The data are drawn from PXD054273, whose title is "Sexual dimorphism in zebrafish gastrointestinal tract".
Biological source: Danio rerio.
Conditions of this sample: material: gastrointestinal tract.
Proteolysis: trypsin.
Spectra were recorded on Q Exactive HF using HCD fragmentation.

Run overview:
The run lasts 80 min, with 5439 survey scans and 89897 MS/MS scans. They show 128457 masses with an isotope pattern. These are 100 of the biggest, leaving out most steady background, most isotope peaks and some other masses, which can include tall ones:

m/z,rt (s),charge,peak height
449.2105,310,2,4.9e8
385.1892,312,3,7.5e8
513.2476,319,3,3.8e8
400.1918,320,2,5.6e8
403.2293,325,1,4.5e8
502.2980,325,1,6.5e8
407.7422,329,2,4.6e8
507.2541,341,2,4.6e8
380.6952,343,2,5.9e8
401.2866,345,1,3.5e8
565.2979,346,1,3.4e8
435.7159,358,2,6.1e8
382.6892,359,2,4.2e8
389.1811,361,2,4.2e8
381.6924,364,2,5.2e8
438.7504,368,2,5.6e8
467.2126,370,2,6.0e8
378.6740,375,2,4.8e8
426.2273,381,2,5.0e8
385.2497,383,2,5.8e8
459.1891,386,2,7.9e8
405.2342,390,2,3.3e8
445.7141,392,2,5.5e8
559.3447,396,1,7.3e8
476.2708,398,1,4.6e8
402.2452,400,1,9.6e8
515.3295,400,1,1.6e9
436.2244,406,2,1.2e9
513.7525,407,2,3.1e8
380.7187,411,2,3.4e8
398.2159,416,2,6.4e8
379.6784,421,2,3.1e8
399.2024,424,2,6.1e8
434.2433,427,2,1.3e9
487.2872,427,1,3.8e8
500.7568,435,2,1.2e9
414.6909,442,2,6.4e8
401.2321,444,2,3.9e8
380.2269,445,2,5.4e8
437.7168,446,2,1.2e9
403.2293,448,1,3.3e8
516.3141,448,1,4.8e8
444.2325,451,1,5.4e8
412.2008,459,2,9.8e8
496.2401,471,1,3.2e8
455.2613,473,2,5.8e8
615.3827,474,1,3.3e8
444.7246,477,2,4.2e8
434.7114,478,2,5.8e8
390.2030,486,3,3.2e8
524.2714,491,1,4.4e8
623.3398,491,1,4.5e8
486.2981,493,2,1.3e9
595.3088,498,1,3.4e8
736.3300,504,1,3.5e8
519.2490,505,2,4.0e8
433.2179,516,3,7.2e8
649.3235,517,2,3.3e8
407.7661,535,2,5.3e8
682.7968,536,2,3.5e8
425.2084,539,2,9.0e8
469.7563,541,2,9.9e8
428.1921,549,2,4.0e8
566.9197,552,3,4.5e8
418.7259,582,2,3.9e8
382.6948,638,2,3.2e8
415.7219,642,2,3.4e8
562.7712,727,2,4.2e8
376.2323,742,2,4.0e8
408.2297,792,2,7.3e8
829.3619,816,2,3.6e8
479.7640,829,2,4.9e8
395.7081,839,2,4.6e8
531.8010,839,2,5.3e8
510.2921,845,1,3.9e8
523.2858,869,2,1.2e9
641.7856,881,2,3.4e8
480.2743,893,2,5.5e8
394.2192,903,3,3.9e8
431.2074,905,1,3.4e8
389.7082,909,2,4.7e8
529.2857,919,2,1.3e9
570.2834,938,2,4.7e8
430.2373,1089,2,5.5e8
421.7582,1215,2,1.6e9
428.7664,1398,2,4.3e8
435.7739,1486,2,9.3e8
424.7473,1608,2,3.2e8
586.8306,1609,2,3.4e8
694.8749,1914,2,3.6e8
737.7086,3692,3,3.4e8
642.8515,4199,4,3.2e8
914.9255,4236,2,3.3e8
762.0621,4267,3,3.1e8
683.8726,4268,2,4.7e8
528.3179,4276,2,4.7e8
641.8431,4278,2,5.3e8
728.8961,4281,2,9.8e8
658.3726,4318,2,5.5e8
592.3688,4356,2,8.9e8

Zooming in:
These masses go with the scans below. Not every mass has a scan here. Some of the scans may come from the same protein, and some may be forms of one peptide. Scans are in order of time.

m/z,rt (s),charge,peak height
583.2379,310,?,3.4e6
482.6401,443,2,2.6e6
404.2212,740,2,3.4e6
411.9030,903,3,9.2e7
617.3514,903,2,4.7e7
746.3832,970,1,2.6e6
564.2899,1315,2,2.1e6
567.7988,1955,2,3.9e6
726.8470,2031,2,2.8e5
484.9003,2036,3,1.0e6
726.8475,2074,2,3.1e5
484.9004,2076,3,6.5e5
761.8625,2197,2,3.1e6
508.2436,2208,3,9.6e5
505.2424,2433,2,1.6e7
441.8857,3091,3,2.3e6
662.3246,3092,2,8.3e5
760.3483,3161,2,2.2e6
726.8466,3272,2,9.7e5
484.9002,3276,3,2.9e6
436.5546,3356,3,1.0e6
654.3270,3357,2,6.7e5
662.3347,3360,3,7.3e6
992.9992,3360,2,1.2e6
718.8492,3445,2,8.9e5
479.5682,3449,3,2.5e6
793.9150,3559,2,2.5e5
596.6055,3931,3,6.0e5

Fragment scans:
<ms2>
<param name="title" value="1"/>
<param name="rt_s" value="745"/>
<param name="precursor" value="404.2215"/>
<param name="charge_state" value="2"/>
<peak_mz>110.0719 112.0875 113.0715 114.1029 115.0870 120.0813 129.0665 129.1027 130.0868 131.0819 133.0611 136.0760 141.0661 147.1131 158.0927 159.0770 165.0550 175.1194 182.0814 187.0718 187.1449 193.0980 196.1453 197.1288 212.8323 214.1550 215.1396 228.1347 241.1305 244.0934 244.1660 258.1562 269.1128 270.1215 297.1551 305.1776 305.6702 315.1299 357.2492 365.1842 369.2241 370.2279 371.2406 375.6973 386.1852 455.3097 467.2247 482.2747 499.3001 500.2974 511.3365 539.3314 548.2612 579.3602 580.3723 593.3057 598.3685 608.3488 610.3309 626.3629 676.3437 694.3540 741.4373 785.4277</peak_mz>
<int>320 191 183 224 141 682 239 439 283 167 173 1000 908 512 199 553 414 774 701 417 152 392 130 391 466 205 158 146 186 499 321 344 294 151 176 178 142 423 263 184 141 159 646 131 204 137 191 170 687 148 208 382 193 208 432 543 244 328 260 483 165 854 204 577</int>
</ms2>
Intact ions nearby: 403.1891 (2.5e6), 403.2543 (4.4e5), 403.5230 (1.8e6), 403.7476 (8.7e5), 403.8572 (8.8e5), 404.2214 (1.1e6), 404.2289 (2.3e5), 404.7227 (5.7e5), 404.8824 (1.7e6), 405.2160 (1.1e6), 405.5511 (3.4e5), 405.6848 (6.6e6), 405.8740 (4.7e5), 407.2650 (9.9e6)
Interpretation: LTRPASY
ID confidence: 95%
Protein: Glyceraldehyde-3-phosphate dehydrogenase 2 (gapdh-2, Q5MJ86)
Matched peaks:
| m/z | ion |
|---|---|
| 112.0875 | immonium R-NH3 |
| 136.0760 | immonium Y |
| 182.0814 | y1 |
| 187.1449 | a2 |
| 197.1288 | b2-H2O |
| 215.1396 | b2 |
| 269.1128 | y2 |
| 297.1551 | y5++ |
| 371.2406 | b3 |
| 511.3365 | a5 |
| 539.3314 | b5 |
| 593.3057 | y5 |
| 598.3685 | a6 |
| 608.3488 | b6-H2O |
| 626.3629 | b6 |
| 676.3437 | y6-H2O |
| 694.3540 | y6 |

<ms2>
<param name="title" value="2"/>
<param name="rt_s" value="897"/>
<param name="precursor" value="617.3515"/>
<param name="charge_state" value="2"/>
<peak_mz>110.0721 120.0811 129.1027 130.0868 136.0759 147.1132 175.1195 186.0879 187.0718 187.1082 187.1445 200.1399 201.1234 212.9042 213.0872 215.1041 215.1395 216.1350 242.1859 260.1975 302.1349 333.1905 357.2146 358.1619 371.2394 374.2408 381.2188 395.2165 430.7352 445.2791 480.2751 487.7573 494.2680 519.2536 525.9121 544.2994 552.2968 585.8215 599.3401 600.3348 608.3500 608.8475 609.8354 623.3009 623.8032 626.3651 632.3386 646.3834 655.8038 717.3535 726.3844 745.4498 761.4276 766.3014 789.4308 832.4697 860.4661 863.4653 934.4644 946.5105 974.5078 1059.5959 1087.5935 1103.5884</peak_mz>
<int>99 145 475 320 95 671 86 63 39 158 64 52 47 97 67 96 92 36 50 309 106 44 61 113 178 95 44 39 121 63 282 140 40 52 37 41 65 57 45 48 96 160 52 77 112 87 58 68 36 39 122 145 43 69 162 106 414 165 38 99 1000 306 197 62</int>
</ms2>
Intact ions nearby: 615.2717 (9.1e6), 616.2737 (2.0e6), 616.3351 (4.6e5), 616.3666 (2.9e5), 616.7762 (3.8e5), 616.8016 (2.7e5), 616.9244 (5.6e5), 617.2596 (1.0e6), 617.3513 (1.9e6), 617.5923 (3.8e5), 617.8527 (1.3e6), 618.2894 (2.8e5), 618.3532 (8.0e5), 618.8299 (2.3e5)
Compared with scan 1, the neutral mass is about 426.26 Da heavier. The peaks in common include that scan's b2, b3 and b6.
Interpretation: LTRPASYANIK
ID confidence: 99%
Protein: Glyceraldehyde-3-phosphate dehydrogenase 2 (gapdh-2, Q5MJ86)
Matched peaks:
| m/z | ion |
|---|---|
| 129.1027 | y1-H2O |
| 130.0868 | y1-NH3 |
| 136.0759 | immonium Y |
| 147.1132 | y1 |
| 186.0879 | internal-AN |
| 187.1445 | a2 |
| 215.1395 | b2 |
| 242.1859 | y2-H2O |
| 260.1975 | y2 |
| 357.2146 | y3-NH3 |
| 371.2394 | b3 |
| 374.2408 | y3 |
| 395.2165 | b7++ |
| 430.7352 | b8++ |
| 445.2791 | y4 |
| 487.7573 | b9++ |
| 544.2994 | b10++ |
| 552.2968 | y10-NH3++ |
| 626.3651 | b6 |
| 761.4276 | a7 |
| 789.4308 | b7 |
| 832.4697 | a8 |
| 860.4661 | b8 |
| 863.4653 | y8 |
| 946.5105 | a9 |
| 974.5078 | b9 |
| 1059.5959 | a10 |
| 1087.5935 | b10 |
| 1103.5884 | y10-NH3 |

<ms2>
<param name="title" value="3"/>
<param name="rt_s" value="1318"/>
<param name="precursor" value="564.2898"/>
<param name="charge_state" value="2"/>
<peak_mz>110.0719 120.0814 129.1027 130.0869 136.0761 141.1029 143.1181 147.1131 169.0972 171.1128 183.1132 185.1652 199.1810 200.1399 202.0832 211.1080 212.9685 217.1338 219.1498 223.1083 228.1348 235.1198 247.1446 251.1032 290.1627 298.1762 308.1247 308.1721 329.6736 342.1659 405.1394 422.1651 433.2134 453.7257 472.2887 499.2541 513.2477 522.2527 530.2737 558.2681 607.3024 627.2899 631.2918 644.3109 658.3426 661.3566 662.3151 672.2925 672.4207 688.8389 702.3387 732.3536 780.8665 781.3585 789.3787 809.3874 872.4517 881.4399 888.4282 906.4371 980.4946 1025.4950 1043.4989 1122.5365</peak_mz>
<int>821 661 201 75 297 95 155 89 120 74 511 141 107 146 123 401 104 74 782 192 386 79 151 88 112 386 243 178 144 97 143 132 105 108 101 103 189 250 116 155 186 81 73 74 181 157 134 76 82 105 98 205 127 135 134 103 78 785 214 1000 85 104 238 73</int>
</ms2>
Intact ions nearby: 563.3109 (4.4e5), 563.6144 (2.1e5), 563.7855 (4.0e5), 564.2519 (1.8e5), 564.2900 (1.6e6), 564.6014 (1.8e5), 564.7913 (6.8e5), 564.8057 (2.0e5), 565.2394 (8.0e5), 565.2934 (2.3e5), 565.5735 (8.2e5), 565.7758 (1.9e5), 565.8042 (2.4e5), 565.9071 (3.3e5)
Interpretation: FVGYTEQGVK
ID confidence: 70%
Protein: H-2 class II histocompatibility antigen, E-S beta chain isoform X1 (mhc2d4b, A0A1L1QZR0), if the peptide is right
Matched peaks:
| m/z | ion |
|---|---|
| 120.0814 | immonium F |
| 129.1027 | y1-H2O |
| 130.0869 | y1-NH3 |
| 136.0761 | immonium Y |
| 147.1131 | y1 |
| 219.1498 | a2 |
| 247.1446 | b2 |
| 661.3566 | y6 |
| 881.4399 | y8 |

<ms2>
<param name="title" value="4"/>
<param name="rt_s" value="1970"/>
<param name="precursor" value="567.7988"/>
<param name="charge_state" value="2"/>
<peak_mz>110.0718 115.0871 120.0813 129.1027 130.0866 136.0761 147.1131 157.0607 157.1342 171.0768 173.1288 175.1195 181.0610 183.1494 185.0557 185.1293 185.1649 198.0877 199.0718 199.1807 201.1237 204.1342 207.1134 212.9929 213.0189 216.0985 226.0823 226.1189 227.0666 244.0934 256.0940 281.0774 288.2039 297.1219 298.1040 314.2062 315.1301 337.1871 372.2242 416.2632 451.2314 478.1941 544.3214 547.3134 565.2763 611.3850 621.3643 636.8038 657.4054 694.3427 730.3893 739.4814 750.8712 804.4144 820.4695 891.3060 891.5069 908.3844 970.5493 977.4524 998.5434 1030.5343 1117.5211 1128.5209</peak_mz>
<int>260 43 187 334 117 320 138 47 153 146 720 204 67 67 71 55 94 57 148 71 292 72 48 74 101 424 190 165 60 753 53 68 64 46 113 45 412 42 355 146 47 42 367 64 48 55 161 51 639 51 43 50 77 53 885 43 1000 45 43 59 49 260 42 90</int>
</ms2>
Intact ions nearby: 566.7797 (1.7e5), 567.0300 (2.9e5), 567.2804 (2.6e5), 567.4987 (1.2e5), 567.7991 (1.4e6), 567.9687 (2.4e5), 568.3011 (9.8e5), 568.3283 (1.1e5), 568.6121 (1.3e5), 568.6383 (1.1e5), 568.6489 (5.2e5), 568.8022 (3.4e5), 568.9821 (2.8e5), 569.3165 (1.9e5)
Interpretation: NEAYLQQLR
ID confidence: 99%
Protein: H-2 class II histocompatibility antigen, E-S beta chain isoform X1 (mhc2d4b, A0A1L1QZR0)
Matched peaks:
| m/z | ion |
|---|---|
| 136.0761 | immonium Y |
| 175.1195 | y1 |
| 216.0985 | a2 |
| 226.0823 | b2-H2O |
| 227.0666 | b2-NH3 |
| 244.0934 | b2 |
| 288.2039 | y2 |
| 297.1219 | b3-H2O |
| 298.1040 | b3-NH3 |
| 315.1301 | b3 |
| 416.2632 | y3 |
| 478.1941 | b4 |
| 544.3214 | y4 |
| 657.4054 | y5 |
| 820.4695 | y6 |
| 891.5069 | y7 |

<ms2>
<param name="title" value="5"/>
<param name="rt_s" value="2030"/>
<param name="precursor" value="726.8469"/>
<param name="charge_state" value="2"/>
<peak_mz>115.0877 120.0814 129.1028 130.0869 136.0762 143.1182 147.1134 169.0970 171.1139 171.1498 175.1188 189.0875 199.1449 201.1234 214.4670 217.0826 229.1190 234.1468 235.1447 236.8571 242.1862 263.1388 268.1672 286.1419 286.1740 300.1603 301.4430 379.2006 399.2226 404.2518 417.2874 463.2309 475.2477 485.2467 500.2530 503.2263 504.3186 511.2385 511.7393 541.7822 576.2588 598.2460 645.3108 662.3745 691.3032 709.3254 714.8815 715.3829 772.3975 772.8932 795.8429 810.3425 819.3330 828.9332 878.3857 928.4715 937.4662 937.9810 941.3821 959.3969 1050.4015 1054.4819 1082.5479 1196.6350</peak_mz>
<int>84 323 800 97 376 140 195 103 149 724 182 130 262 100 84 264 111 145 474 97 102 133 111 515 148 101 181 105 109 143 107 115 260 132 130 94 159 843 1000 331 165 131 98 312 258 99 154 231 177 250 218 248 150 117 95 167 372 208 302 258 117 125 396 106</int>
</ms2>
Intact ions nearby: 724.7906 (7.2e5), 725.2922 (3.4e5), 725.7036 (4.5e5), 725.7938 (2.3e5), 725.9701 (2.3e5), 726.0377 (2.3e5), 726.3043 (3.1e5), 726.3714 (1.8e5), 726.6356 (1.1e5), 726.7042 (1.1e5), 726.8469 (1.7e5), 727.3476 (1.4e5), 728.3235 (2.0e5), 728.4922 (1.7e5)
Interpretation: VADLLMYM[Oxidation]HSKE
ID confidence: 85%
Not ruled out: VADLLM[Oxidation]YMHSKE 5%
Protein: Glyceraldehyde-3-phosphate dehydrogenase 2 (gapdh-2, Q5MJ86)
Matched peaks (top candidate):
| m/z | ion |
|---|---|
| 136.0762 | immonium Y |
| 143.1182 | a2 |
| 171.1139 | b2 |
| 286.1419 | b3 |
| 399.2226 | b4 |
| 500.2530 | y4 |
| 810.3425 | y6 |
| 941.3821 | y7 |
| 1054.4819 | y8 |

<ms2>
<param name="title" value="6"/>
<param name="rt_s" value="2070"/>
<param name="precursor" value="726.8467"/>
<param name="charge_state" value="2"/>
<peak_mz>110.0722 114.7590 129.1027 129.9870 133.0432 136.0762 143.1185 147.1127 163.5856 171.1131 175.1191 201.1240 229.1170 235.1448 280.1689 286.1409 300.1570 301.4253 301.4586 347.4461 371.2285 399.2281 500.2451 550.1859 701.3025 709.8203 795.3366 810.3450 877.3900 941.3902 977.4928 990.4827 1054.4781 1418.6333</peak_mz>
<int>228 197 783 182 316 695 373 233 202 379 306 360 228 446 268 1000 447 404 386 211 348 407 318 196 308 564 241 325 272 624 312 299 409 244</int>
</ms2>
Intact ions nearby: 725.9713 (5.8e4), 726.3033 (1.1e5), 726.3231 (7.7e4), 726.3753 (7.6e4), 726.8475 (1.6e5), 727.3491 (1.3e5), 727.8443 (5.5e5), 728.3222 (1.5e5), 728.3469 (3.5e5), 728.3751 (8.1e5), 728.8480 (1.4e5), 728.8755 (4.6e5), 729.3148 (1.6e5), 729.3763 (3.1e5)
Same precursor as scan 5. Recurring here: scan 5's b2, b3, b4, y4, y6, y7 and y8.
Interpretation: VADLLMYM[Oxidation]HSKE
ID confidence: 98%
Protein: Glyceraldehyde-3-phosphate dehydrogenase 2 (gapdh-2, Q5MJ86)
Matched peaks:
| m/z | ion |
|---|---|
| 110.0722 | immonium H |
| 136.0762 | immonium Y |
| 143.1185 | a2 |
| 171.1131 | b2 |
| 286.1409 | b3 |
| 300.1570 | internal-ADL |
| 371.2285 | a4 |
| 399.2281 | b4 |
| 500.2451 | y4 |
| 810.3450 | y6 |
| 877.3900 | y7-CH4SO |
| 941.3902 | y7 |
| 1054.4781 | y8 |

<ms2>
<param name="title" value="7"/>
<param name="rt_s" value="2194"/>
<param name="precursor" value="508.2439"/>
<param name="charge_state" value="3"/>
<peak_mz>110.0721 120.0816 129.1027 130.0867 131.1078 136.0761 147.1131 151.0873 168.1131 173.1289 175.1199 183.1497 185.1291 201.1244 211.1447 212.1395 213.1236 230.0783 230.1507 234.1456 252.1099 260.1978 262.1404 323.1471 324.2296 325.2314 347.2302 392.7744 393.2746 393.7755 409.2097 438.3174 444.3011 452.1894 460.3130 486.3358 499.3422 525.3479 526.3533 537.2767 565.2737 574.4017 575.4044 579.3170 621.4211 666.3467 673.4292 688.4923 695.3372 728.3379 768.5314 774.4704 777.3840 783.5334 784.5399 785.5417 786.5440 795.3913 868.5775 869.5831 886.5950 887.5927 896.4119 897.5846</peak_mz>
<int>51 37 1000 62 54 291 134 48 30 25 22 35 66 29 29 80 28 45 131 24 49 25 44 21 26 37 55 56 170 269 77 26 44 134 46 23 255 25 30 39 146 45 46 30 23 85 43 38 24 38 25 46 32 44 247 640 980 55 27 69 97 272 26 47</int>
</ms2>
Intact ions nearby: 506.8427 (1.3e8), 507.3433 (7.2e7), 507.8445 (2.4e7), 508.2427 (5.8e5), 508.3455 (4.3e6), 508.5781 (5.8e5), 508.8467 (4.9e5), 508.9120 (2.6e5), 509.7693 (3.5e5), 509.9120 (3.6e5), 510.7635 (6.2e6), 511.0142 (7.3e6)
Interpretation: HNAEIYESAVFDK
ID confidence: 99%
Protein: H-2 class II histocompatibility antigen, E-S beta chain isoform X1 (mhc2d4b, A0A1L1QZR0)
Matched peaks:
| m/z | ion |
|---|---|
| 110.0721 | immonium H |
| 120.0816 | immonium F |
| 129.1027 | y1-H2O |
| 130.0867 | y1-NH3 |
| 136.0761 | immonium Y |
| 147.1131 | y1 |
| 252.1099 | b2 |
| 262.1404 | y2 |
| 323.1471 | b3 |
| 409.2097 | y3 |
| 452.1894 | b4 |
| 537.2767 | a5 |
| 565.2737 | b5 |
| 579.3170 | y5 |
| 666.3467 | y6 |
| 728.3379 | b6 |
| 777.3840 | y7-H2O |
| 795.3913 | y7 |

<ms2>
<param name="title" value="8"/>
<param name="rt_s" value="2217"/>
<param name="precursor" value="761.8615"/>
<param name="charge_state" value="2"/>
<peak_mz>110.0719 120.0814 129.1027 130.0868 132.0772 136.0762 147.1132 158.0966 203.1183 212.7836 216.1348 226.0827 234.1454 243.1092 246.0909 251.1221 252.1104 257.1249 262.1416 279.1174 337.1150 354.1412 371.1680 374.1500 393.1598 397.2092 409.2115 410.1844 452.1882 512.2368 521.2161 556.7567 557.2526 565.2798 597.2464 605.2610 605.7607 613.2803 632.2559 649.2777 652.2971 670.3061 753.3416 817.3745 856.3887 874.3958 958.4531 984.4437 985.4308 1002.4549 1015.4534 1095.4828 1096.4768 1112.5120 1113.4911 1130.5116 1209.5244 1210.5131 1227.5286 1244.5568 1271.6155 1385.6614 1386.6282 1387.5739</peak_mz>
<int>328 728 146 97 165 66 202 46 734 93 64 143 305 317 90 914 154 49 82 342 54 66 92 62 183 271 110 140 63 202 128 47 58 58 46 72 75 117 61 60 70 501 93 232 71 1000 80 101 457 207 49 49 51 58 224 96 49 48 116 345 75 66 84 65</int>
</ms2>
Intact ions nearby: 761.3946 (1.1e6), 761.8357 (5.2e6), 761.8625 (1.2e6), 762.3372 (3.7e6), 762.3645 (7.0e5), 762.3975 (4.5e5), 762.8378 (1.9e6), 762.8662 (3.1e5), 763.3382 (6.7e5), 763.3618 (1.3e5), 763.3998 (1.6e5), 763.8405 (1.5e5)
The same neutral mass as scan 7, at another charge and at about the same time. Shared peaks include that scan's b2, b4, b5, y1, y2 and y3.
Interpretation: HNAEIYESAVFDK
ID confidence: 99%
Protein: H-2 class II histocompatibility antigen, E-S beta chain isoform X1 (mhc2d4b, A0A1L1QZR0)
Matched peaks:
| m/z | ion |
|---|---|
| 110.0719 | immonium H |
| 120.0814 | immonium F |
| 129.1027 | y1-H2O |
| 130.0868 | y1-NH3 |
| 136.0762 | immonium Y |
| 147.1132 | y1 |
| 252.1104 | b2 |
| 262.1416 | y2 |
| 409.2115 | y3 |
| 452.1882 | b4 |
| 565.2798 | b5 |
| 753.3416 | precursor-NH3++ |
| 958.4531 | y8 |
| 1015.4534 | b9 |
| 1244.5568 | b11-NH3 |
| 1271.6155 | y11 |
| 1385.6614 | y12 |
Likely also present: FMNQQGFGTDYSK [z=2] - y2 234.1454, b2 279.1174, b3 393.1598, y3 397.2092, y4 512.2368, b4 521.2161, b5 649.2777, y6 670.3061, y7 817.3745, y8 874.3958, y9 1002.4549, y10 1130.5116

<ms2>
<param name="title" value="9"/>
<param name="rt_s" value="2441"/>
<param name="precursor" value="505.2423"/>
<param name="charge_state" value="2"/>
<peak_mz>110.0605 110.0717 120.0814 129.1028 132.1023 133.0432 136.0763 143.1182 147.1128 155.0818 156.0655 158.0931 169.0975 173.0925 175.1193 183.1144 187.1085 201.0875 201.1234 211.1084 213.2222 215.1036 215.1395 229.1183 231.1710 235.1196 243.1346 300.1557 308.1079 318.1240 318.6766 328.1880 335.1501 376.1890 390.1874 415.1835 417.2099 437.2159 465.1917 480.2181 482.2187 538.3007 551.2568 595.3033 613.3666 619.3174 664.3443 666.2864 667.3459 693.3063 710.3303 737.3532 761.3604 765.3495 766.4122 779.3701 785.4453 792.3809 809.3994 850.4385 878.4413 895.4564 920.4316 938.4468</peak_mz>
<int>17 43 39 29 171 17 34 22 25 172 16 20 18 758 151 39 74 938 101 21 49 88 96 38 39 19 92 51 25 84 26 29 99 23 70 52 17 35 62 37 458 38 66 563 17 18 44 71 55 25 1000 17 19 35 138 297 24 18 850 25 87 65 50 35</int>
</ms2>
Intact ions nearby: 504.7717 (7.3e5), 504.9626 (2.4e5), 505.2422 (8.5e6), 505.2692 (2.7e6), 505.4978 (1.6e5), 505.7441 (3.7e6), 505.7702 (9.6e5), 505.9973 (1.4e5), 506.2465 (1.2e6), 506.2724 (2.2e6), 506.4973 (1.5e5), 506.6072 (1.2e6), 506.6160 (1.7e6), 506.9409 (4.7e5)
Interpretation: AEVDIFC[Carbamidomethyl]R
ID confidence: 99%
Protein: H-2 class II histocompatibility antigen, E-S beta chain isoform X1 (mhc2d4b, A0A1L1QZR0)
Matched peaks:
| m/z | ion |
|---|---|
| 120.0814 | immonium F |
| 133.0432 | immonium C(cam) |
| 158.0931 | y1-NH3 |
| 173.0925 | a2 |
| 175.1193 | y1 |
| 187.1085 | internal-VD-CO |
| 201.0875 | b2 |
| 201.1234 | internal-EV-CO |
| 211.1084 | internal-EV-H2O |
| 215.1036 | internal-VD |
| 229.1183 | internal-EV |
| 300.1557 | b3 |
| 308.1079 | internal-FC[Carbamidomethyl] |
| 318.1240 | y2-NH3 |
| 328.1880 | internal-VDI |
| 335.1501 | y2 |
| 376.1890 | internal-DIF |
| 415.1835 | b4 |
| 465.1917 | y3-NH3 |
| 482.2187 | y3 |
| 595.3033 | y4 |
| 693.3063 | y5-NH3 |
| 710.3303 | y5 |
| 809.3994 | y6 |
| 920.4316 | y7-H2O |
| 938.4468 | y7 |

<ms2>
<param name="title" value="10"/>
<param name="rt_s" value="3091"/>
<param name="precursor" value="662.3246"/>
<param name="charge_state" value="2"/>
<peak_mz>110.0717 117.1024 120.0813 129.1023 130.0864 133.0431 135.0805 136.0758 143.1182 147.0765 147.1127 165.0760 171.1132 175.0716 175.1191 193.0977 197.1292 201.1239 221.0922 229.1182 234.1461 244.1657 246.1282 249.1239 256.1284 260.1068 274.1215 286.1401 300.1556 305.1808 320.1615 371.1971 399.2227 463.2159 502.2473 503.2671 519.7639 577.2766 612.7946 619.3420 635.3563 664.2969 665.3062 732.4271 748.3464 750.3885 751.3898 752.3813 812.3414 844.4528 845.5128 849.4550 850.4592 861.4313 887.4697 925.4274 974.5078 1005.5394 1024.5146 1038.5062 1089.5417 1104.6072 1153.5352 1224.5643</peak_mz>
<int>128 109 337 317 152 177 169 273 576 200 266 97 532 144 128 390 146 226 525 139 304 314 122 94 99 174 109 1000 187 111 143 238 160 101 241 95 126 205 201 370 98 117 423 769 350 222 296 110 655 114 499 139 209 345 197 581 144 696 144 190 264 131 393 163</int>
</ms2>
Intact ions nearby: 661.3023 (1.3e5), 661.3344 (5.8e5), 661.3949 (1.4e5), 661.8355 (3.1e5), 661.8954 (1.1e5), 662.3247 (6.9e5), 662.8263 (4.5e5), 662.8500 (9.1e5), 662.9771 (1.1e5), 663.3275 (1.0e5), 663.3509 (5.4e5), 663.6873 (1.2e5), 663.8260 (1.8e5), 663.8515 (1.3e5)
Relative to scan 6, the neutral mass is about 129.04 Da lighter. Recurring here: that scan's b2, b3 and b4. Shifted by that mass: that scan's y4 to 371.1971 (y3 here), y7 to 812.3414 (y6 here), y8 to 925.4274 (y7 here).
Interpretation: VADLLM[Oxidation]YMHSK
ID confidence: 99%
Protein: Glyceraldehyde-3-phosphate dehydrogenase 2 (gapdh-2, Q5MJ86)
Matched peaks:
| m/z | ion |
|---|---|
| 110.0717 | immonium H |
| 129.1023 | y1-H2O |
| 130.0864 | y1-NH3 |
| 136.0758 | immonium Y |
| 143.1182 | a2 |
| 147.1127 | y1 |
| 171.1132 | b2 |
| 201.1239 | internal-DL-CO |
| 229.1182 | internal-DL |
| 234.1461 | y2 |
| 286.1401 | b3 |
| 300.1556 | internal-ADL |
| 371.1971 | y3 |
| 399.2227 | b4 |
| 463.2159 | y7++ |
| 502.2473 | y4 |
| 519.7639 | y8++ |
| 577.2766 | y9++ |
| 612.7946 | y10++ |
| 665.3062 | y5 |
| 748.3464 | y6-CH4SO |
| 812.3414 | y6 |
| 861.4313 | y7-CH4SO |
| 925.4274 | y7 |
| 974.5078 | y8-CH4SO |
| 1038.5062 | y8 |
| 1089.5417 | y9-CH4SO |
| 1153.5352 | y9 |
| 1224.5643 | y10 |
Likely also present: GYVC[Carbamidomethyl]IITNVASK [z=2] - b2 221.0922, y3 305.1808, b3 320.1615, y6 619.3420, y7 732.4271, y8 845.5128, y9 1005.5394, y10 1104.6072

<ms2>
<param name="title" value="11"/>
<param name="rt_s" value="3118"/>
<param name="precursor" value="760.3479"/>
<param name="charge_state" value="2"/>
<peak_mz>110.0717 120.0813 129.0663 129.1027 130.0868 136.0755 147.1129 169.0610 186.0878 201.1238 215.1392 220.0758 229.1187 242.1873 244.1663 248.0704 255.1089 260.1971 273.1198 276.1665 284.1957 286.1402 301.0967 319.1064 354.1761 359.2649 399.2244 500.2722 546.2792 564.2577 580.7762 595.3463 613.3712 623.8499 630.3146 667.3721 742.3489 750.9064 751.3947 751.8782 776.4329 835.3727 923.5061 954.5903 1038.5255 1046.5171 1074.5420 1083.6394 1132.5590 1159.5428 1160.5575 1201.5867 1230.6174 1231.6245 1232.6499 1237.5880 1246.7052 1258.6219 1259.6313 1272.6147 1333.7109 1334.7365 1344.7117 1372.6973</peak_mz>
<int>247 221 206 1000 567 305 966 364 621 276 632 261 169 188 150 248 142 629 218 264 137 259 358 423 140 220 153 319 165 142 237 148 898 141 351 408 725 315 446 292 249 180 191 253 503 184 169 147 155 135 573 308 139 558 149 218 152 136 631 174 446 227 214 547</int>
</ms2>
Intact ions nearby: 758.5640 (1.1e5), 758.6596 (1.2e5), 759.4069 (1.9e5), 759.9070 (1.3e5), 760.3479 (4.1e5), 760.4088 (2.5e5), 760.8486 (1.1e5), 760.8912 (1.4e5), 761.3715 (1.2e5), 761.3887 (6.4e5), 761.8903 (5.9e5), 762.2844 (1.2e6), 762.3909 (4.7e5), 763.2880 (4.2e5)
Interpretation: C[Carbamidomethyl]SAYDFYPQQIK
ID confidence: 99%
Protein: H-2 class II histocompatibility antigen, E-S beta chain isoform X1 (mhc2d4b, A0A1L1QZR0)
Matched peaks:
| m/z | ion |
|---|---|
| 120.0813 | immonium F |
| 129.1027 | y1-H2O |
| 130.0868 | y1-NH3 |
| 136.0755 | immonium Y |
| 147.1129 | y1 |
| 220.0758 | a2 |
| 242.1873 | y2-H2O |
| 248.0704 | b2 |
| 260.1971 | y2 |
| 301.0967 | b3-H2O |
| 319.1064 | b3 |
| 354.1761 | internal-PQQ |
| 613.3712 | y5 |
| 776.4329 | y6 |
| 923.5061 | y7 |
| 1038.5255 | y8 |
| 1201.5867 | y9 |
| 1272.6147 | y10 |

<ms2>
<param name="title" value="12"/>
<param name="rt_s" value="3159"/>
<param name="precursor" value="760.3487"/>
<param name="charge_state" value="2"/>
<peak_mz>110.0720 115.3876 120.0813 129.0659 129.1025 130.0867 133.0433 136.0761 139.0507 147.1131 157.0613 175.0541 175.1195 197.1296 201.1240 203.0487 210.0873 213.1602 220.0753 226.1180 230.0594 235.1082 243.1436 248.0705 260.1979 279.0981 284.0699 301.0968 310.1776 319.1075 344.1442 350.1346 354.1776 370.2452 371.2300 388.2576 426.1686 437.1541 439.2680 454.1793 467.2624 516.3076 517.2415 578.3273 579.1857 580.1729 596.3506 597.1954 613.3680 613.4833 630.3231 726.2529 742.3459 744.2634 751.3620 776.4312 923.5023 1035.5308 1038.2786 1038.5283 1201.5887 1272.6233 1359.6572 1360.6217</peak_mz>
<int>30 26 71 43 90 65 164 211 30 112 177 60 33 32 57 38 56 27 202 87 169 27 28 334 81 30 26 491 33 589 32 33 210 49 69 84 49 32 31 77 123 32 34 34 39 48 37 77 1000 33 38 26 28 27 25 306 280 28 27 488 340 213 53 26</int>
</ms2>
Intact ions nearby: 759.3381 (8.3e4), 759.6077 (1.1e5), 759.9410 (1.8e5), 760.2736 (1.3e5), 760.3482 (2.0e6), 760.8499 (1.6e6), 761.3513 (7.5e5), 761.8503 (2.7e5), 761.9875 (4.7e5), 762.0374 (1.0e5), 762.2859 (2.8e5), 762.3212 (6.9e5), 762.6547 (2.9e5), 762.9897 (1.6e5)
Same precursor as scan 11. Shared peaks include that scan's y1, y2, y5, y6, y7, y8, y9 and y10.
Interpretation: C[Carbamidomethyl]SAYDFYPQQIK
ID confidence: 99%
Protein: H-2 class II histocompatibility antigen, E-S beta chain isoform X1 (mhc2d4b, A0A1L1QZR0)
Matched peaks:
| m/z | ion |
|---|---|
| 120.0813 | immonium F |
| 129.1025 | y1-H2O |
| 130.0867 | y1-NH3 |
| 133.0433 | a1 |
| 136.0761 | immonium Y |
| 147.1131 | y1 |
| 220.0753 | a2 |
| 226.1180 | internal-PQ |
| 230.0594 | b2-H2O |
| 235.1082 | internal-AY |
| 248.0705 | b2 |
| 260.1979 | y2 |
| 279.0981 | internal-YD |
| 301.0968 | b3-H2O |
| 319.1075 | b3 |
| 350.1346 | internal-AYD |
| 354.1776 | internal-PQQ |
| 370.2452 | y3-H2O |
| 371.2300 | y3-NH3 |
| 388.2576 | y3 |
| 426.1686 | internal-YDF |
| 467.2624 | internal-PQQI |
| 516.3076 | y4 |
| 517.2415 | internal-YPQQ |
| 579.1857 | b5-H2O |
| 597.1954 | b5 |
| 613.3680 | y5 |
| 726.2529 | b6-H2O |
| 744.2634 | b6 |
| 776.4312 | y6 |
| 923.5023 | y7 |
| 1038.5283 | y8 |
| 1201.5887 | y9 |
| 1272.6233 | y10 |
| 1359.6572 | y11 |

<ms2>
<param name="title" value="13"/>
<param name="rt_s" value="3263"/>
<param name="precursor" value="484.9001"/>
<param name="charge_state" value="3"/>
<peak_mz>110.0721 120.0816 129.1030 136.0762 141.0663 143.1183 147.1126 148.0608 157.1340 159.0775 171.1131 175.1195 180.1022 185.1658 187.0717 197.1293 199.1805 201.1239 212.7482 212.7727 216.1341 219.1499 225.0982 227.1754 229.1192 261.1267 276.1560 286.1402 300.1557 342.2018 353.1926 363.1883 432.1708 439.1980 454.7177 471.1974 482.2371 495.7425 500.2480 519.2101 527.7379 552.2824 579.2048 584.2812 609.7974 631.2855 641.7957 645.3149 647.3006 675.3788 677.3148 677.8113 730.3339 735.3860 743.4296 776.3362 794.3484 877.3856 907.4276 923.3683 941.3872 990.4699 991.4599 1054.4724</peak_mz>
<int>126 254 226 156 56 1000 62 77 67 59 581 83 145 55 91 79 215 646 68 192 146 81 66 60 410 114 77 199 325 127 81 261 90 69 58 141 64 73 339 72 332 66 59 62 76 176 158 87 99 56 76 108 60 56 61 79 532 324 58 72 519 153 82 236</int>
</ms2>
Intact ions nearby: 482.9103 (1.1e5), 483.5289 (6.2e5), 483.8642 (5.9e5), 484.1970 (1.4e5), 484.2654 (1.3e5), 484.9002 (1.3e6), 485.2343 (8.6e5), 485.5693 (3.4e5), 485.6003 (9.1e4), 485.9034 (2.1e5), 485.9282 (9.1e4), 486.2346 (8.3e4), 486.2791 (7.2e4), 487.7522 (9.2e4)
The same neutral mass as scan 6, at another charge, but 20 min later. A modification may sit on another residue here, which would move the fragments between the two sites. The peaks in common include that scan's b2, b3, y4, y7 and y8.
Interpretation: VADLLM[Oxidation]YMHSKE
ID confidence: 99%
Protein: Glyceraldehyde-3-phosphate dehydrogenase 2 (gapdh-2, Q5MJ86)
Matched peaks:
| m/z | ion |
|---|---|
| 110.0721 | immonium H |
| 136.0762 | immonium Y |
| 143.1183 | a2 |
| 148.0608 | y1 |
| 159.0775 | internal-AD-CO |
| 171.1131 | b2 |
| 187.0717 | internal-AD |
| 199.1805 | internal-LL-CO |
| 201.1239 | internal-DL-CO |
| 216.1341 | internal-SK |
| 225.0982 | internal-HS |
| 227.1754 | internal-LL |
| 229.1192 | internal-DL |
| 261.1267 | internal-LM[Oxidation] |
| 276.1560 | y2 |
| 286.1402 | b3 |
| 300.1557 | internal-ADL |
| 342.2018 | internal-DLL |
| 353.1926 | internal-HSK |
| 363.1883 | y3 |
| 432.1708 | internal-YMH |
| 439.1980 | y7-CH4SO++ |
| 471.1974 | y7++ |
| 482.2371 | y4-H2O |
| 495.7425 | y8-CH4SO++ |
| 500.2480 | y4 |
| 527.7379 | y8++ |
| 552.2824 | y9-CH4SO++ |
| 579.2048 | internal-M[Oxidation]YMH |
| 584.2812 | y9++ |
| 609.7974 | y10-CH4SO++ |
| 631.2855 | y5 |
| 641.7957 | y10++ |
| 645.3149 | y11-CH4SO++ |
| 677.3148 | y11++ |
| 677.8113 | y11++ M+1 |
| 776.3362 | y6-H2O |
| 794.3484 | y6 |
| 877.3856 | y7-CH4SO |
| 923.3683 | y7-H2O |
| 941.3872 | y7 |
| 990.4699 | y8-CH4SO |
| 1054.4724 | y8 |

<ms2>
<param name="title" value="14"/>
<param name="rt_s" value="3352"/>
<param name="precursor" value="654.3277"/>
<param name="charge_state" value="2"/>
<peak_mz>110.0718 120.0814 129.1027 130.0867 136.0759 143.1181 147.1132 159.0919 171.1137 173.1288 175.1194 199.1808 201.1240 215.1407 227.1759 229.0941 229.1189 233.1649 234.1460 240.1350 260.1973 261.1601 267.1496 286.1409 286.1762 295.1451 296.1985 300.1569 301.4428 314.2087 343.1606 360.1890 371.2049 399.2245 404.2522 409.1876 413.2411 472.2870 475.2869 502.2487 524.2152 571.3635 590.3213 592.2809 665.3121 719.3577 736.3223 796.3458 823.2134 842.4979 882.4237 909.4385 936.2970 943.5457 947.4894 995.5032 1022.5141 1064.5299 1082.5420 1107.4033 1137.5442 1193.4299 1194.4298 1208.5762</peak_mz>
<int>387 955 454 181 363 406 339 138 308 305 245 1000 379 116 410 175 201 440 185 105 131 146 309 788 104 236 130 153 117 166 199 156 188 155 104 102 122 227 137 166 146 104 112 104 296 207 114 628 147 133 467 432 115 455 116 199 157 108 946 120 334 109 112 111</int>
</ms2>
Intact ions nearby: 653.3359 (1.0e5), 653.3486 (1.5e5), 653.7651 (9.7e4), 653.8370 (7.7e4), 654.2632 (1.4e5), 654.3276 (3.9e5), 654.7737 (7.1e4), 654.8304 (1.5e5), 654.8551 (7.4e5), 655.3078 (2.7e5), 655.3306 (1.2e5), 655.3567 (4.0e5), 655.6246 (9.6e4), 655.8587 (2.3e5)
Compared with scan 10, the neutral mass is about 15.99 Da lighter. Shared peaks include that scan's b2, b3, b4, y1, y2, y3, y4 and y5. Moved by the same mass: that scan's y6 to 796.3458, y7 to 909.4385, y8 to 1022.5141, y9 to 1137.5442, y10 to 1208.5762.
Interpretation: VADLLMYMHSK
ID confidence: 99%
Protein: Glyceraldehyde-3-phosphate dehydrogenase 2 (gapdh-2, Q5MJ86)
Matched peaks:
| m/z | ion |
|---|---|
| 110.0718 | immonium H |
| 129.1027 | y1-H2O |
| 130.0867 | y1-NH3 |
| 136.0759 | immonium Y |
| 143.1181 | a2 |
| 147.1132 | y1 |
| 171.1137 | b2 |
| 234.1460 | y2 |
| 286.1409 | b3 |
| 300.1569 | internal-ADL |
| 371.2049 | y3 |
| 399.2245 | b4 |
| 413.2411 | internal-ADLL |
| 502.2487 | y4 |
| 665.3121 | y5 |
| 796.3458 | y6 |
| 909.4385 | y7 |
| 1022.5141 | y8 |
| 1137.5442 | y9 |
| 1208.5762 | y10 |
Likely also present: LISLYEDAGISK [z=2] - b2 227.1759, b3 314.2087, y4 404.2522, y5 475.2869, y7 719.3577, y8 882.4237, y9 995.5032, y10 1082.5420

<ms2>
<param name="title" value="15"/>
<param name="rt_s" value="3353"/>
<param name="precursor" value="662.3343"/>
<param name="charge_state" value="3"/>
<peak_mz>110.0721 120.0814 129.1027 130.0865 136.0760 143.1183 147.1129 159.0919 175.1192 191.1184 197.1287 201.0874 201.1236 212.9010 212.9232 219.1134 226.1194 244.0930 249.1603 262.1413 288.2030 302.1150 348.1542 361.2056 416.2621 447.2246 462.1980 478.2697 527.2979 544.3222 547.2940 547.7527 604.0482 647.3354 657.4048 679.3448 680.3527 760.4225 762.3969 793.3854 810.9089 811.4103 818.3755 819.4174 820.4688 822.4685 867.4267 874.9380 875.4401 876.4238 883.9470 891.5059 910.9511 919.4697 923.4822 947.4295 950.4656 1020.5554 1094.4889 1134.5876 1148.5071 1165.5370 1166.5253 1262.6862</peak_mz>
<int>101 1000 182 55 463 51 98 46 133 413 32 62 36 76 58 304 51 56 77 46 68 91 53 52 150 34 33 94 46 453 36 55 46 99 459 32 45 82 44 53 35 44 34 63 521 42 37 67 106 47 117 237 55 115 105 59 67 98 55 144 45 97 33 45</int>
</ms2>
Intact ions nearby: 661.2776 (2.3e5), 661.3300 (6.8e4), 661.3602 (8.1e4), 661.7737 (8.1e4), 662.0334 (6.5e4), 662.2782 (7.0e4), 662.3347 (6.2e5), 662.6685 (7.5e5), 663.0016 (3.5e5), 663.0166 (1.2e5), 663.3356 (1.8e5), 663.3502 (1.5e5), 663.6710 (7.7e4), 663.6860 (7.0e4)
Relative to scan 4, the neutral mass is about 850.40 Da heavier. Recurring here: scan 4's y1, y2, y3, y4, y5, y6 and y7. Moved by the same mass: that scan's b2 to 1094.4889 (b9 here), b3 to 1165.5370 (b10 here).
Interpretation: FAENFNKNEAYLQQLR
ID confidence: 99%
Protein: H-2 class II histocompatibility antigen, E-S beta chain isoform X1 (mhc2d4b, A0A1L1QZR0)
Matched peaks:
| m/z | ion |
|---|---|
| 120.0814 | immonium F |
| 136.0760 | immonium Y |
| 175.1192 | y1 |
| 191.1184 | a2 |
| 201.0874 | internal-AE |
| 219.1134 | b2 |
| 244.0930 | internal-EN |
| 288.2030 | y2 |
| 348.1542 | b3 |
| 416.2621 | y3 |
| 462.1980 | b4 |
| 527.2979 | y4-NH3 |
| 544.3222 | y4 |
| 547.7527 | b9++ |
| 657.4048 | y5 |
| 680.3527 | y11-NH3++ |
| 762.3969 | y12++ |
| 810.9089 | y13-NH3++ |
| 811.4103 | y13-NH3++ M+1 |
| 819.4174 | y13++ |
| 820.4688 | y6 |
| 874.9380 | y14-H2O++ |
| 875.4401 | y14-NH3++ |
| 883.9470 | y14++ |
| 891.5059 | y7 |
| 910.9511 | y15-NH3++ |
| 919.4697 | y15++ |
| 947.4295 | b8-H2O |
| 1020.5554 | y8 |
| 1094.4889 | b9 |
| 1134.5876 | y9 |
| 1148.5071 | b10-NH3 |
| 1165.5370 | b10 |
| 1262.6862 | y10 |

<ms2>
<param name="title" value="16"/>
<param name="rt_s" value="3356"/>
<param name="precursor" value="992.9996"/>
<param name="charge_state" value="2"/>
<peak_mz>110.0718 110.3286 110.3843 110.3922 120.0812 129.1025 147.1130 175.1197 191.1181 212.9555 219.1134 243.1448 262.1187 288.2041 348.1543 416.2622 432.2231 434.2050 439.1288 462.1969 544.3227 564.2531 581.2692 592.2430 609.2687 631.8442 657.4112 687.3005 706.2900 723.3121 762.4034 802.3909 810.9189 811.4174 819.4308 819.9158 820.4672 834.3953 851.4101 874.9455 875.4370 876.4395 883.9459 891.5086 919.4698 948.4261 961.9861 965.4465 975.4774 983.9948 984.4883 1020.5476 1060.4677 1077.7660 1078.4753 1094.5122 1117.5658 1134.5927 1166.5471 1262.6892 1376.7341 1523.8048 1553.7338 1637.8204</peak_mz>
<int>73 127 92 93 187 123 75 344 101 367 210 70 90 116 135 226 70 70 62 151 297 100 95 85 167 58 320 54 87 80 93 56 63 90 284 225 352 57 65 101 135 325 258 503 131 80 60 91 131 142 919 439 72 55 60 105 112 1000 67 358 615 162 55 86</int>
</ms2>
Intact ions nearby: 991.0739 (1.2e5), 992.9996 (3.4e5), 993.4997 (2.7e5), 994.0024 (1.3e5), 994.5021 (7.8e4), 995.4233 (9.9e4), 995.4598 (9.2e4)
Same neutral mass as scan 15, in a different charge state and at about the same time. Shared peaks include that scan's y7, y8, y9, y10, y12++, y13++, y14++ and y15++.
Interpretation: FAENFNKNEAYLQQLR
ID confidence: 99%
Protein: H-2 class II histocompatibility antigen, E-S beta chain isoform X1 (mhc2d4b, A0A1L1QZR0)
Matched peaks:
| m/z | ion |
|---|---|
| 120.0812 | immonium F |
| 175.1197 | y1 |
| 191.1181 | a2 |
| 219.1134 | b2 |
| 243.1448 | internal-NK |
| 262.1187 | internal-NF |
| 288.2041 | y2 |
| 348.1543 | b3 |
| 416.2622 | y3 |
| 434.2050 | a4 |
| 462.1969 | b4 |
| 544.3227 | y4 |
| 592.2430 | b5-NH3 |
| 609.2687 | b5 |
| 631.8442 | y10++ |
| 657.4112 | y5 |
| 706.2900 | b6-NH3 |
| 723.3121 | b6 |
| 762.4034 | y12++ |
| 810.9189 | y13-NH3++ |
| 811.4174 | y13-NH3++ M+1 |
| 819.4308 | y13++ |
| 820.4672 | y6 |
| 851.4101 | b7 |
| 874.9455 | y14-H2O++ |
| 875.4370 | y14-NH3++ |
| 883.9459 | y14++ |
| 891.5086 | y7 |
| 919.4698 | y15++ |
| 948.4261 | b8-NH3 |
| 965.4465 | b8 |
| 983.9948 | precursor-H2O++ |
| 984.4883 | precursor-NH3++ |
| 1020.5476 | y8 |
| 1117.5658 | y9-NH3 |
| 1134.5927 | y9 |
| 1262.6892 | y10 |
| 1376.7341 | y11 |
| 1523.8048 | y12 |

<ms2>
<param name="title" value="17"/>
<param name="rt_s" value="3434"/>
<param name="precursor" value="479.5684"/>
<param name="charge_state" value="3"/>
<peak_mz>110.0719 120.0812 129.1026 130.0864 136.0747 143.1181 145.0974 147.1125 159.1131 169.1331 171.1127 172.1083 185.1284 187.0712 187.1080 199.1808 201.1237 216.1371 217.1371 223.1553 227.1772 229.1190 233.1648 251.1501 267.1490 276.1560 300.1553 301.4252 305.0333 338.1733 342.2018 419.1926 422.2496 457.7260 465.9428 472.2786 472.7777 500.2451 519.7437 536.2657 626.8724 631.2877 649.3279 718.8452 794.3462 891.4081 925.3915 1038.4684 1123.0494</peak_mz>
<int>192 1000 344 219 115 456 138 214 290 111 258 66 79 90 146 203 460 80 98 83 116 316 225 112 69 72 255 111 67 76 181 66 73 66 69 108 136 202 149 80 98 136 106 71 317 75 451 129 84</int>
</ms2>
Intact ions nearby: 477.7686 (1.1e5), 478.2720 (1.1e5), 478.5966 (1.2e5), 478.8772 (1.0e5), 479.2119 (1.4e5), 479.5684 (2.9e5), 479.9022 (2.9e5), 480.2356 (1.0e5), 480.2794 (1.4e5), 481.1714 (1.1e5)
Compared with scan 13, the neutral mass is about 16.00 Da lighter. Recurring here: that scan's b2, y2, y4, y5 and y6. Shifted by that mass, divided by the ion's charge: that scan's y7 to 925.3915, y8 to 1038.4684, y8++ to 519.7437.
Interpretation: VADLLMYMHSKE
ID confidence: 99%
Protein: Glyceraldehyde-3-phosphate dehydrogenase 2 (gapdh-2, Q5MJ86)
Matched peaks:
| m/z | ion |
|---|---|
| 110.0719 | immonium H |
| 136.0747 | immonium Y |
| 143.1181 | a2 |
| 171.1127 | b2 |
| 276.1560 | y2 |
| 300.1553 | internal-ADL |
| 342.2018 | internal-DLL |
| 500.2451 | y4 |
| 519.7437 | y8++ |
| 631.2877 | y5 |
| 718.8452 | precursor++ |
| 794.3462 | y6 |
| 925.3915 | y7 |
| 1038.4684 | y8 |

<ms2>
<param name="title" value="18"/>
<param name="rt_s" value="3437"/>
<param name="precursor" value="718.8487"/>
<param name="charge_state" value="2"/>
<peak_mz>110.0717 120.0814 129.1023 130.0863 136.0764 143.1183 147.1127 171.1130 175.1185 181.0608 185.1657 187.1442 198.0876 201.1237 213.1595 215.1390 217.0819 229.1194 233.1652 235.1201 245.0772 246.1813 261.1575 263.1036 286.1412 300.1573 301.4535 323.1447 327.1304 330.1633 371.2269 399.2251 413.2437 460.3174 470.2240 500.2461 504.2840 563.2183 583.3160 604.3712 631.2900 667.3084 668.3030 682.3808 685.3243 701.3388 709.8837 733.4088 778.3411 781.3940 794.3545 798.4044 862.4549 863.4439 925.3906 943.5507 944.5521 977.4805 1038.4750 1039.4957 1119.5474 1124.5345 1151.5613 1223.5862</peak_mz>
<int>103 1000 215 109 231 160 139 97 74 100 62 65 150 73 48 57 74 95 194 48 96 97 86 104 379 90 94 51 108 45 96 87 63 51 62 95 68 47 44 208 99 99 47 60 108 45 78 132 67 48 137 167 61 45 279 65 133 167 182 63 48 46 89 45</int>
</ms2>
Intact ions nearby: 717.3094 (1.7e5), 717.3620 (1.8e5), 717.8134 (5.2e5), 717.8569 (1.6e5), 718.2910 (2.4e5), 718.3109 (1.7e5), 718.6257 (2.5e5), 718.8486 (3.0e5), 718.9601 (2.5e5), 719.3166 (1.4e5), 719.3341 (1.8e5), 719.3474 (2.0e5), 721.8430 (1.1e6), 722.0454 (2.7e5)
The same neutral mass as scan 17, at another charge and at about the same time. Recurring here: scan 17's b2, y4, y5, y6, y7 and y8.
Interpretation: VADLLMYMHSKE
ID confidence: 99%
Protein: Glyceraldehyde-3-phosphate dehydrogenase 2 (gapdh-2, Q5MJ86)
Matched peaks:
| m/z | ion |
|---|---|
| 110.0717 | immonium H |
| 136.0764 | immonium Y |
| 143.1183 | a2 |
| 171.1130 | b2 |
| 286.1412 | b3 |
| 300.1573 | internal-ADL |
| 371.2269 | a4 |
| 399.2251 | b4 |
| 413.2437 | internal-ADLL |
| 500.2461 | y4 |
| 631.2900 | y5 |
| 794.3545 | y6 |
| 925.3906 | y7 |
| 1038.4750 | y8 |
| 1151.5613 | y9 |

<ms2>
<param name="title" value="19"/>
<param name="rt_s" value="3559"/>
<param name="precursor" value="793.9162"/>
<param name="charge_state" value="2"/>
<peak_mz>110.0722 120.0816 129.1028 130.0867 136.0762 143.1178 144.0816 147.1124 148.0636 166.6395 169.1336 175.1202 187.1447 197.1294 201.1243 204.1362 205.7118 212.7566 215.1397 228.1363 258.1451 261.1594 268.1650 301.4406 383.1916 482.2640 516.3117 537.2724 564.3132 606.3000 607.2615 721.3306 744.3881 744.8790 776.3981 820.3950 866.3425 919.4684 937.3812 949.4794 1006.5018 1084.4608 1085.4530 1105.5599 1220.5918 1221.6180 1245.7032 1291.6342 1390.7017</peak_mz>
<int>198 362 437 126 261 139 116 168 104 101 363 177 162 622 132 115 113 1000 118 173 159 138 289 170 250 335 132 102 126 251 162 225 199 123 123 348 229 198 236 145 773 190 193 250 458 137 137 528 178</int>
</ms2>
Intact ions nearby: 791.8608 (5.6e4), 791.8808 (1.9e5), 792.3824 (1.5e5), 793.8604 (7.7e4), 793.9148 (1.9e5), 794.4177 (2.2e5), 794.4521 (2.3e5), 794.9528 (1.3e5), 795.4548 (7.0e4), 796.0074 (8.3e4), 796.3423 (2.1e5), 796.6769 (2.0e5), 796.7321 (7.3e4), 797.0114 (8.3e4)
Interpretation: VPVADVSVVD[Carbamidomethyl]LTC[Carbamidomethyl]R
ID confidence: 40%
Protein: Glyceraldehyde-3-phosphate dehydrogenase 2 (gapdh-2, Q5MJ86), if the peptide is right
Matched peaks:
| m/z | ion |
|---|---|
| 169.1336 | a2 |
| 175.1202 | y1 |
| 197.1294 | b2 |
| 268.1650 | internal-PVA |
| 383.1916 | internal-PVAD |
| 482.2640 | b5 |
| 721.3306 | y5 |
| 744.3881 | y13++ |
| 820.3950 | y6 |
| 919.4684 | y7 |
| 1006.5018 | y8 |
| 1105.5599 | y9 |
| 1220.5918 | y10 |
| 1291.6342 | y11 |
| 1390.7017 | y12 |

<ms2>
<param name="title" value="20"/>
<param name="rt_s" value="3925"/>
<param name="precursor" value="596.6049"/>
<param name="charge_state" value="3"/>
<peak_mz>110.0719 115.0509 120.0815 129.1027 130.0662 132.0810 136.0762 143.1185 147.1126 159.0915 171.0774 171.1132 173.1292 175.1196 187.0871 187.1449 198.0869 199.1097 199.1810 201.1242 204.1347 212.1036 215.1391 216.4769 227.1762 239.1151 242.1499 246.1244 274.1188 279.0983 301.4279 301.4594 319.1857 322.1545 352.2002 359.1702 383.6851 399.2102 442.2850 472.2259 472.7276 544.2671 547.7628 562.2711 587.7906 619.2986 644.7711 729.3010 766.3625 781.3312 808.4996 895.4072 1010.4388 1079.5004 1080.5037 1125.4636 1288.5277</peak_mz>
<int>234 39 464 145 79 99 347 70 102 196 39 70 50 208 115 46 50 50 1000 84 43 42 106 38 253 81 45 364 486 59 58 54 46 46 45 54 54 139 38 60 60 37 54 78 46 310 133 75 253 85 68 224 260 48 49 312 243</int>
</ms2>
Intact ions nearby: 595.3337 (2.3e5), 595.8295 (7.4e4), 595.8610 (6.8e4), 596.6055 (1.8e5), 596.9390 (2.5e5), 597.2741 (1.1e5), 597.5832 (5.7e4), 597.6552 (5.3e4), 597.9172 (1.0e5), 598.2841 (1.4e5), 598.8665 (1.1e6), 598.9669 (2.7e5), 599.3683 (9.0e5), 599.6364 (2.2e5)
Interpretation: LISWYDN[Deamidated]EFGYSHR
ID confidence: 99%
Protein: Glyceraldehyde-3-phosphate dehydrogenase 2 (gapdh-2, Q5MJ86)
Matched peaks:
| m/z | ion |
|---|---|
| 110.0719 | immonium H |
| 120.0815 | immonium F |
| 136.0762 | immonium Y |
| 159.0915 | immonium W |
| 173.1292 | internal-IS-CO |
| 175.1196 | y1 |
| 199.1810 | a2 |
| 201.1242 | internal-IS |
| 227.1762 | b2 |
| 246.1244 | internal-SW-CO |
| 274.1188 | internal-SW |
| 279.0983 | internal-YD |
| 383.6851 | y6++ |
| 399.2102 | y3 |
| 544.2671 | y4-H2O |
| 562.2711 | y4 |
| 619.2986 | y5 |
| 644.7711 | y10++ |
| 729.3010 | y11-NH3++ |
| 766.3625 | y6 |
| 781.3312 | y12++ |
| 895.4072 | y7 |
| 1010.4388 | y8 |
| 1125.4636 | y9 |
| 1288.5277 | y10 |

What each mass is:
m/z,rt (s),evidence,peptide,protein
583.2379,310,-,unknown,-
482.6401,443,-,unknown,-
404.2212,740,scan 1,LTRPASY,gapdh-2
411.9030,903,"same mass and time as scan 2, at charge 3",LTRPASYANIK,gapdh-2
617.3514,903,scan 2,LTRPASYANIK,gapdh-2
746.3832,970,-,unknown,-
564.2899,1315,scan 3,FVGYTEQGVK (uncertain),"mhc2d4b, if the peptide is right"
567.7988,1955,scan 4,NEAYLQQLR,mhc2d4b
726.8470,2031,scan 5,VADLLMYM[Oxidation]HSKE (site uncertain),gapdh-2
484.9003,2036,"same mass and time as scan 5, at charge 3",VADLLMYM[Oxidation]HSKE (site uncertain),gapdh-2
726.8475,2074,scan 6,VADLLMYM[Oxidation]HSKE,gapdh-2
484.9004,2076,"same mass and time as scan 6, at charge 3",VADLLMYM[Oxidation]HSKE,gapdh-2
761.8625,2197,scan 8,HNAEIYESAVFDK,mhc2d4b
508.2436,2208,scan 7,HNAEIYESAVFDK,mhc2d4b
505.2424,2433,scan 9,AEVDIFC[Carbamidomethyl]R,mhc2d4b
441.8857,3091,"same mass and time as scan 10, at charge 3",VADLLM[Oxidation]YMHSK,gapdh-2
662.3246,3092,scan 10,VADLLM[Oxidation]YMHSK,gapdh-2
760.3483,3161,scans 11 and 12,C[Carbamidomethyl]SAYDFYPQQIK,mhc2d4b
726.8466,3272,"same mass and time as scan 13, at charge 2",VADLLM[Oxidation]YMHSKE,gapdh-2
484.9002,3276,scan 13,VADLLM[Oxidation]YMHSKE,gapdh-2
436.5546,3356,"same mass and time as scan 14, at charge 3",VADLLMYMHSK,gapdh-2
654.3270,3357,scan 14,VADLLMYMHSK,gapdh-2
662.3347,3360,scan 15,FAENFNKNEAYLQQLR,mhc2d4b
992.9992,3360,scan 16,FAENFNKNEAYLQQLR,mhc2d4b
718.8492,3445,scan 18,VADLLMYMHSKE,gapdh-2
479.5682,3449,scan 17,VADLLMYMHSKE,gapdh-2
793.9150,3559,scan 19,VPVADVSVVD[Carbamidomethyl]LTC[Carbamidomethyl]R (only a guess),"gapdh-2, if the peptide is right"
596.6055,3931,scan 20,LISWYDN[Deamidated]EFGYSHR,gapdh-2

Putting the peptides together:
- Scans 1, 2, 5, 6, 10, 13, 14, 17, 18 and 20: 5 peptides of Glyceraldehyde-3-phosphate dehydrogenase 2 (gapdh-2, Q5MJ86). These scans cover residues 249-259 and 310-335 of its 335 residues. Scan 19 may belong here too.
- Scans 4, 7, 8, 9, 11, 12, 15 and 16: 5 peptides of H-2 class II histocompatibility antigen, E-S beta chain isoform X1 (mhc2d4b, A0A1L1QZR0). These scans cover residues 71-107 and 131-142 of its 249 residues. Scan 3 may belong here too.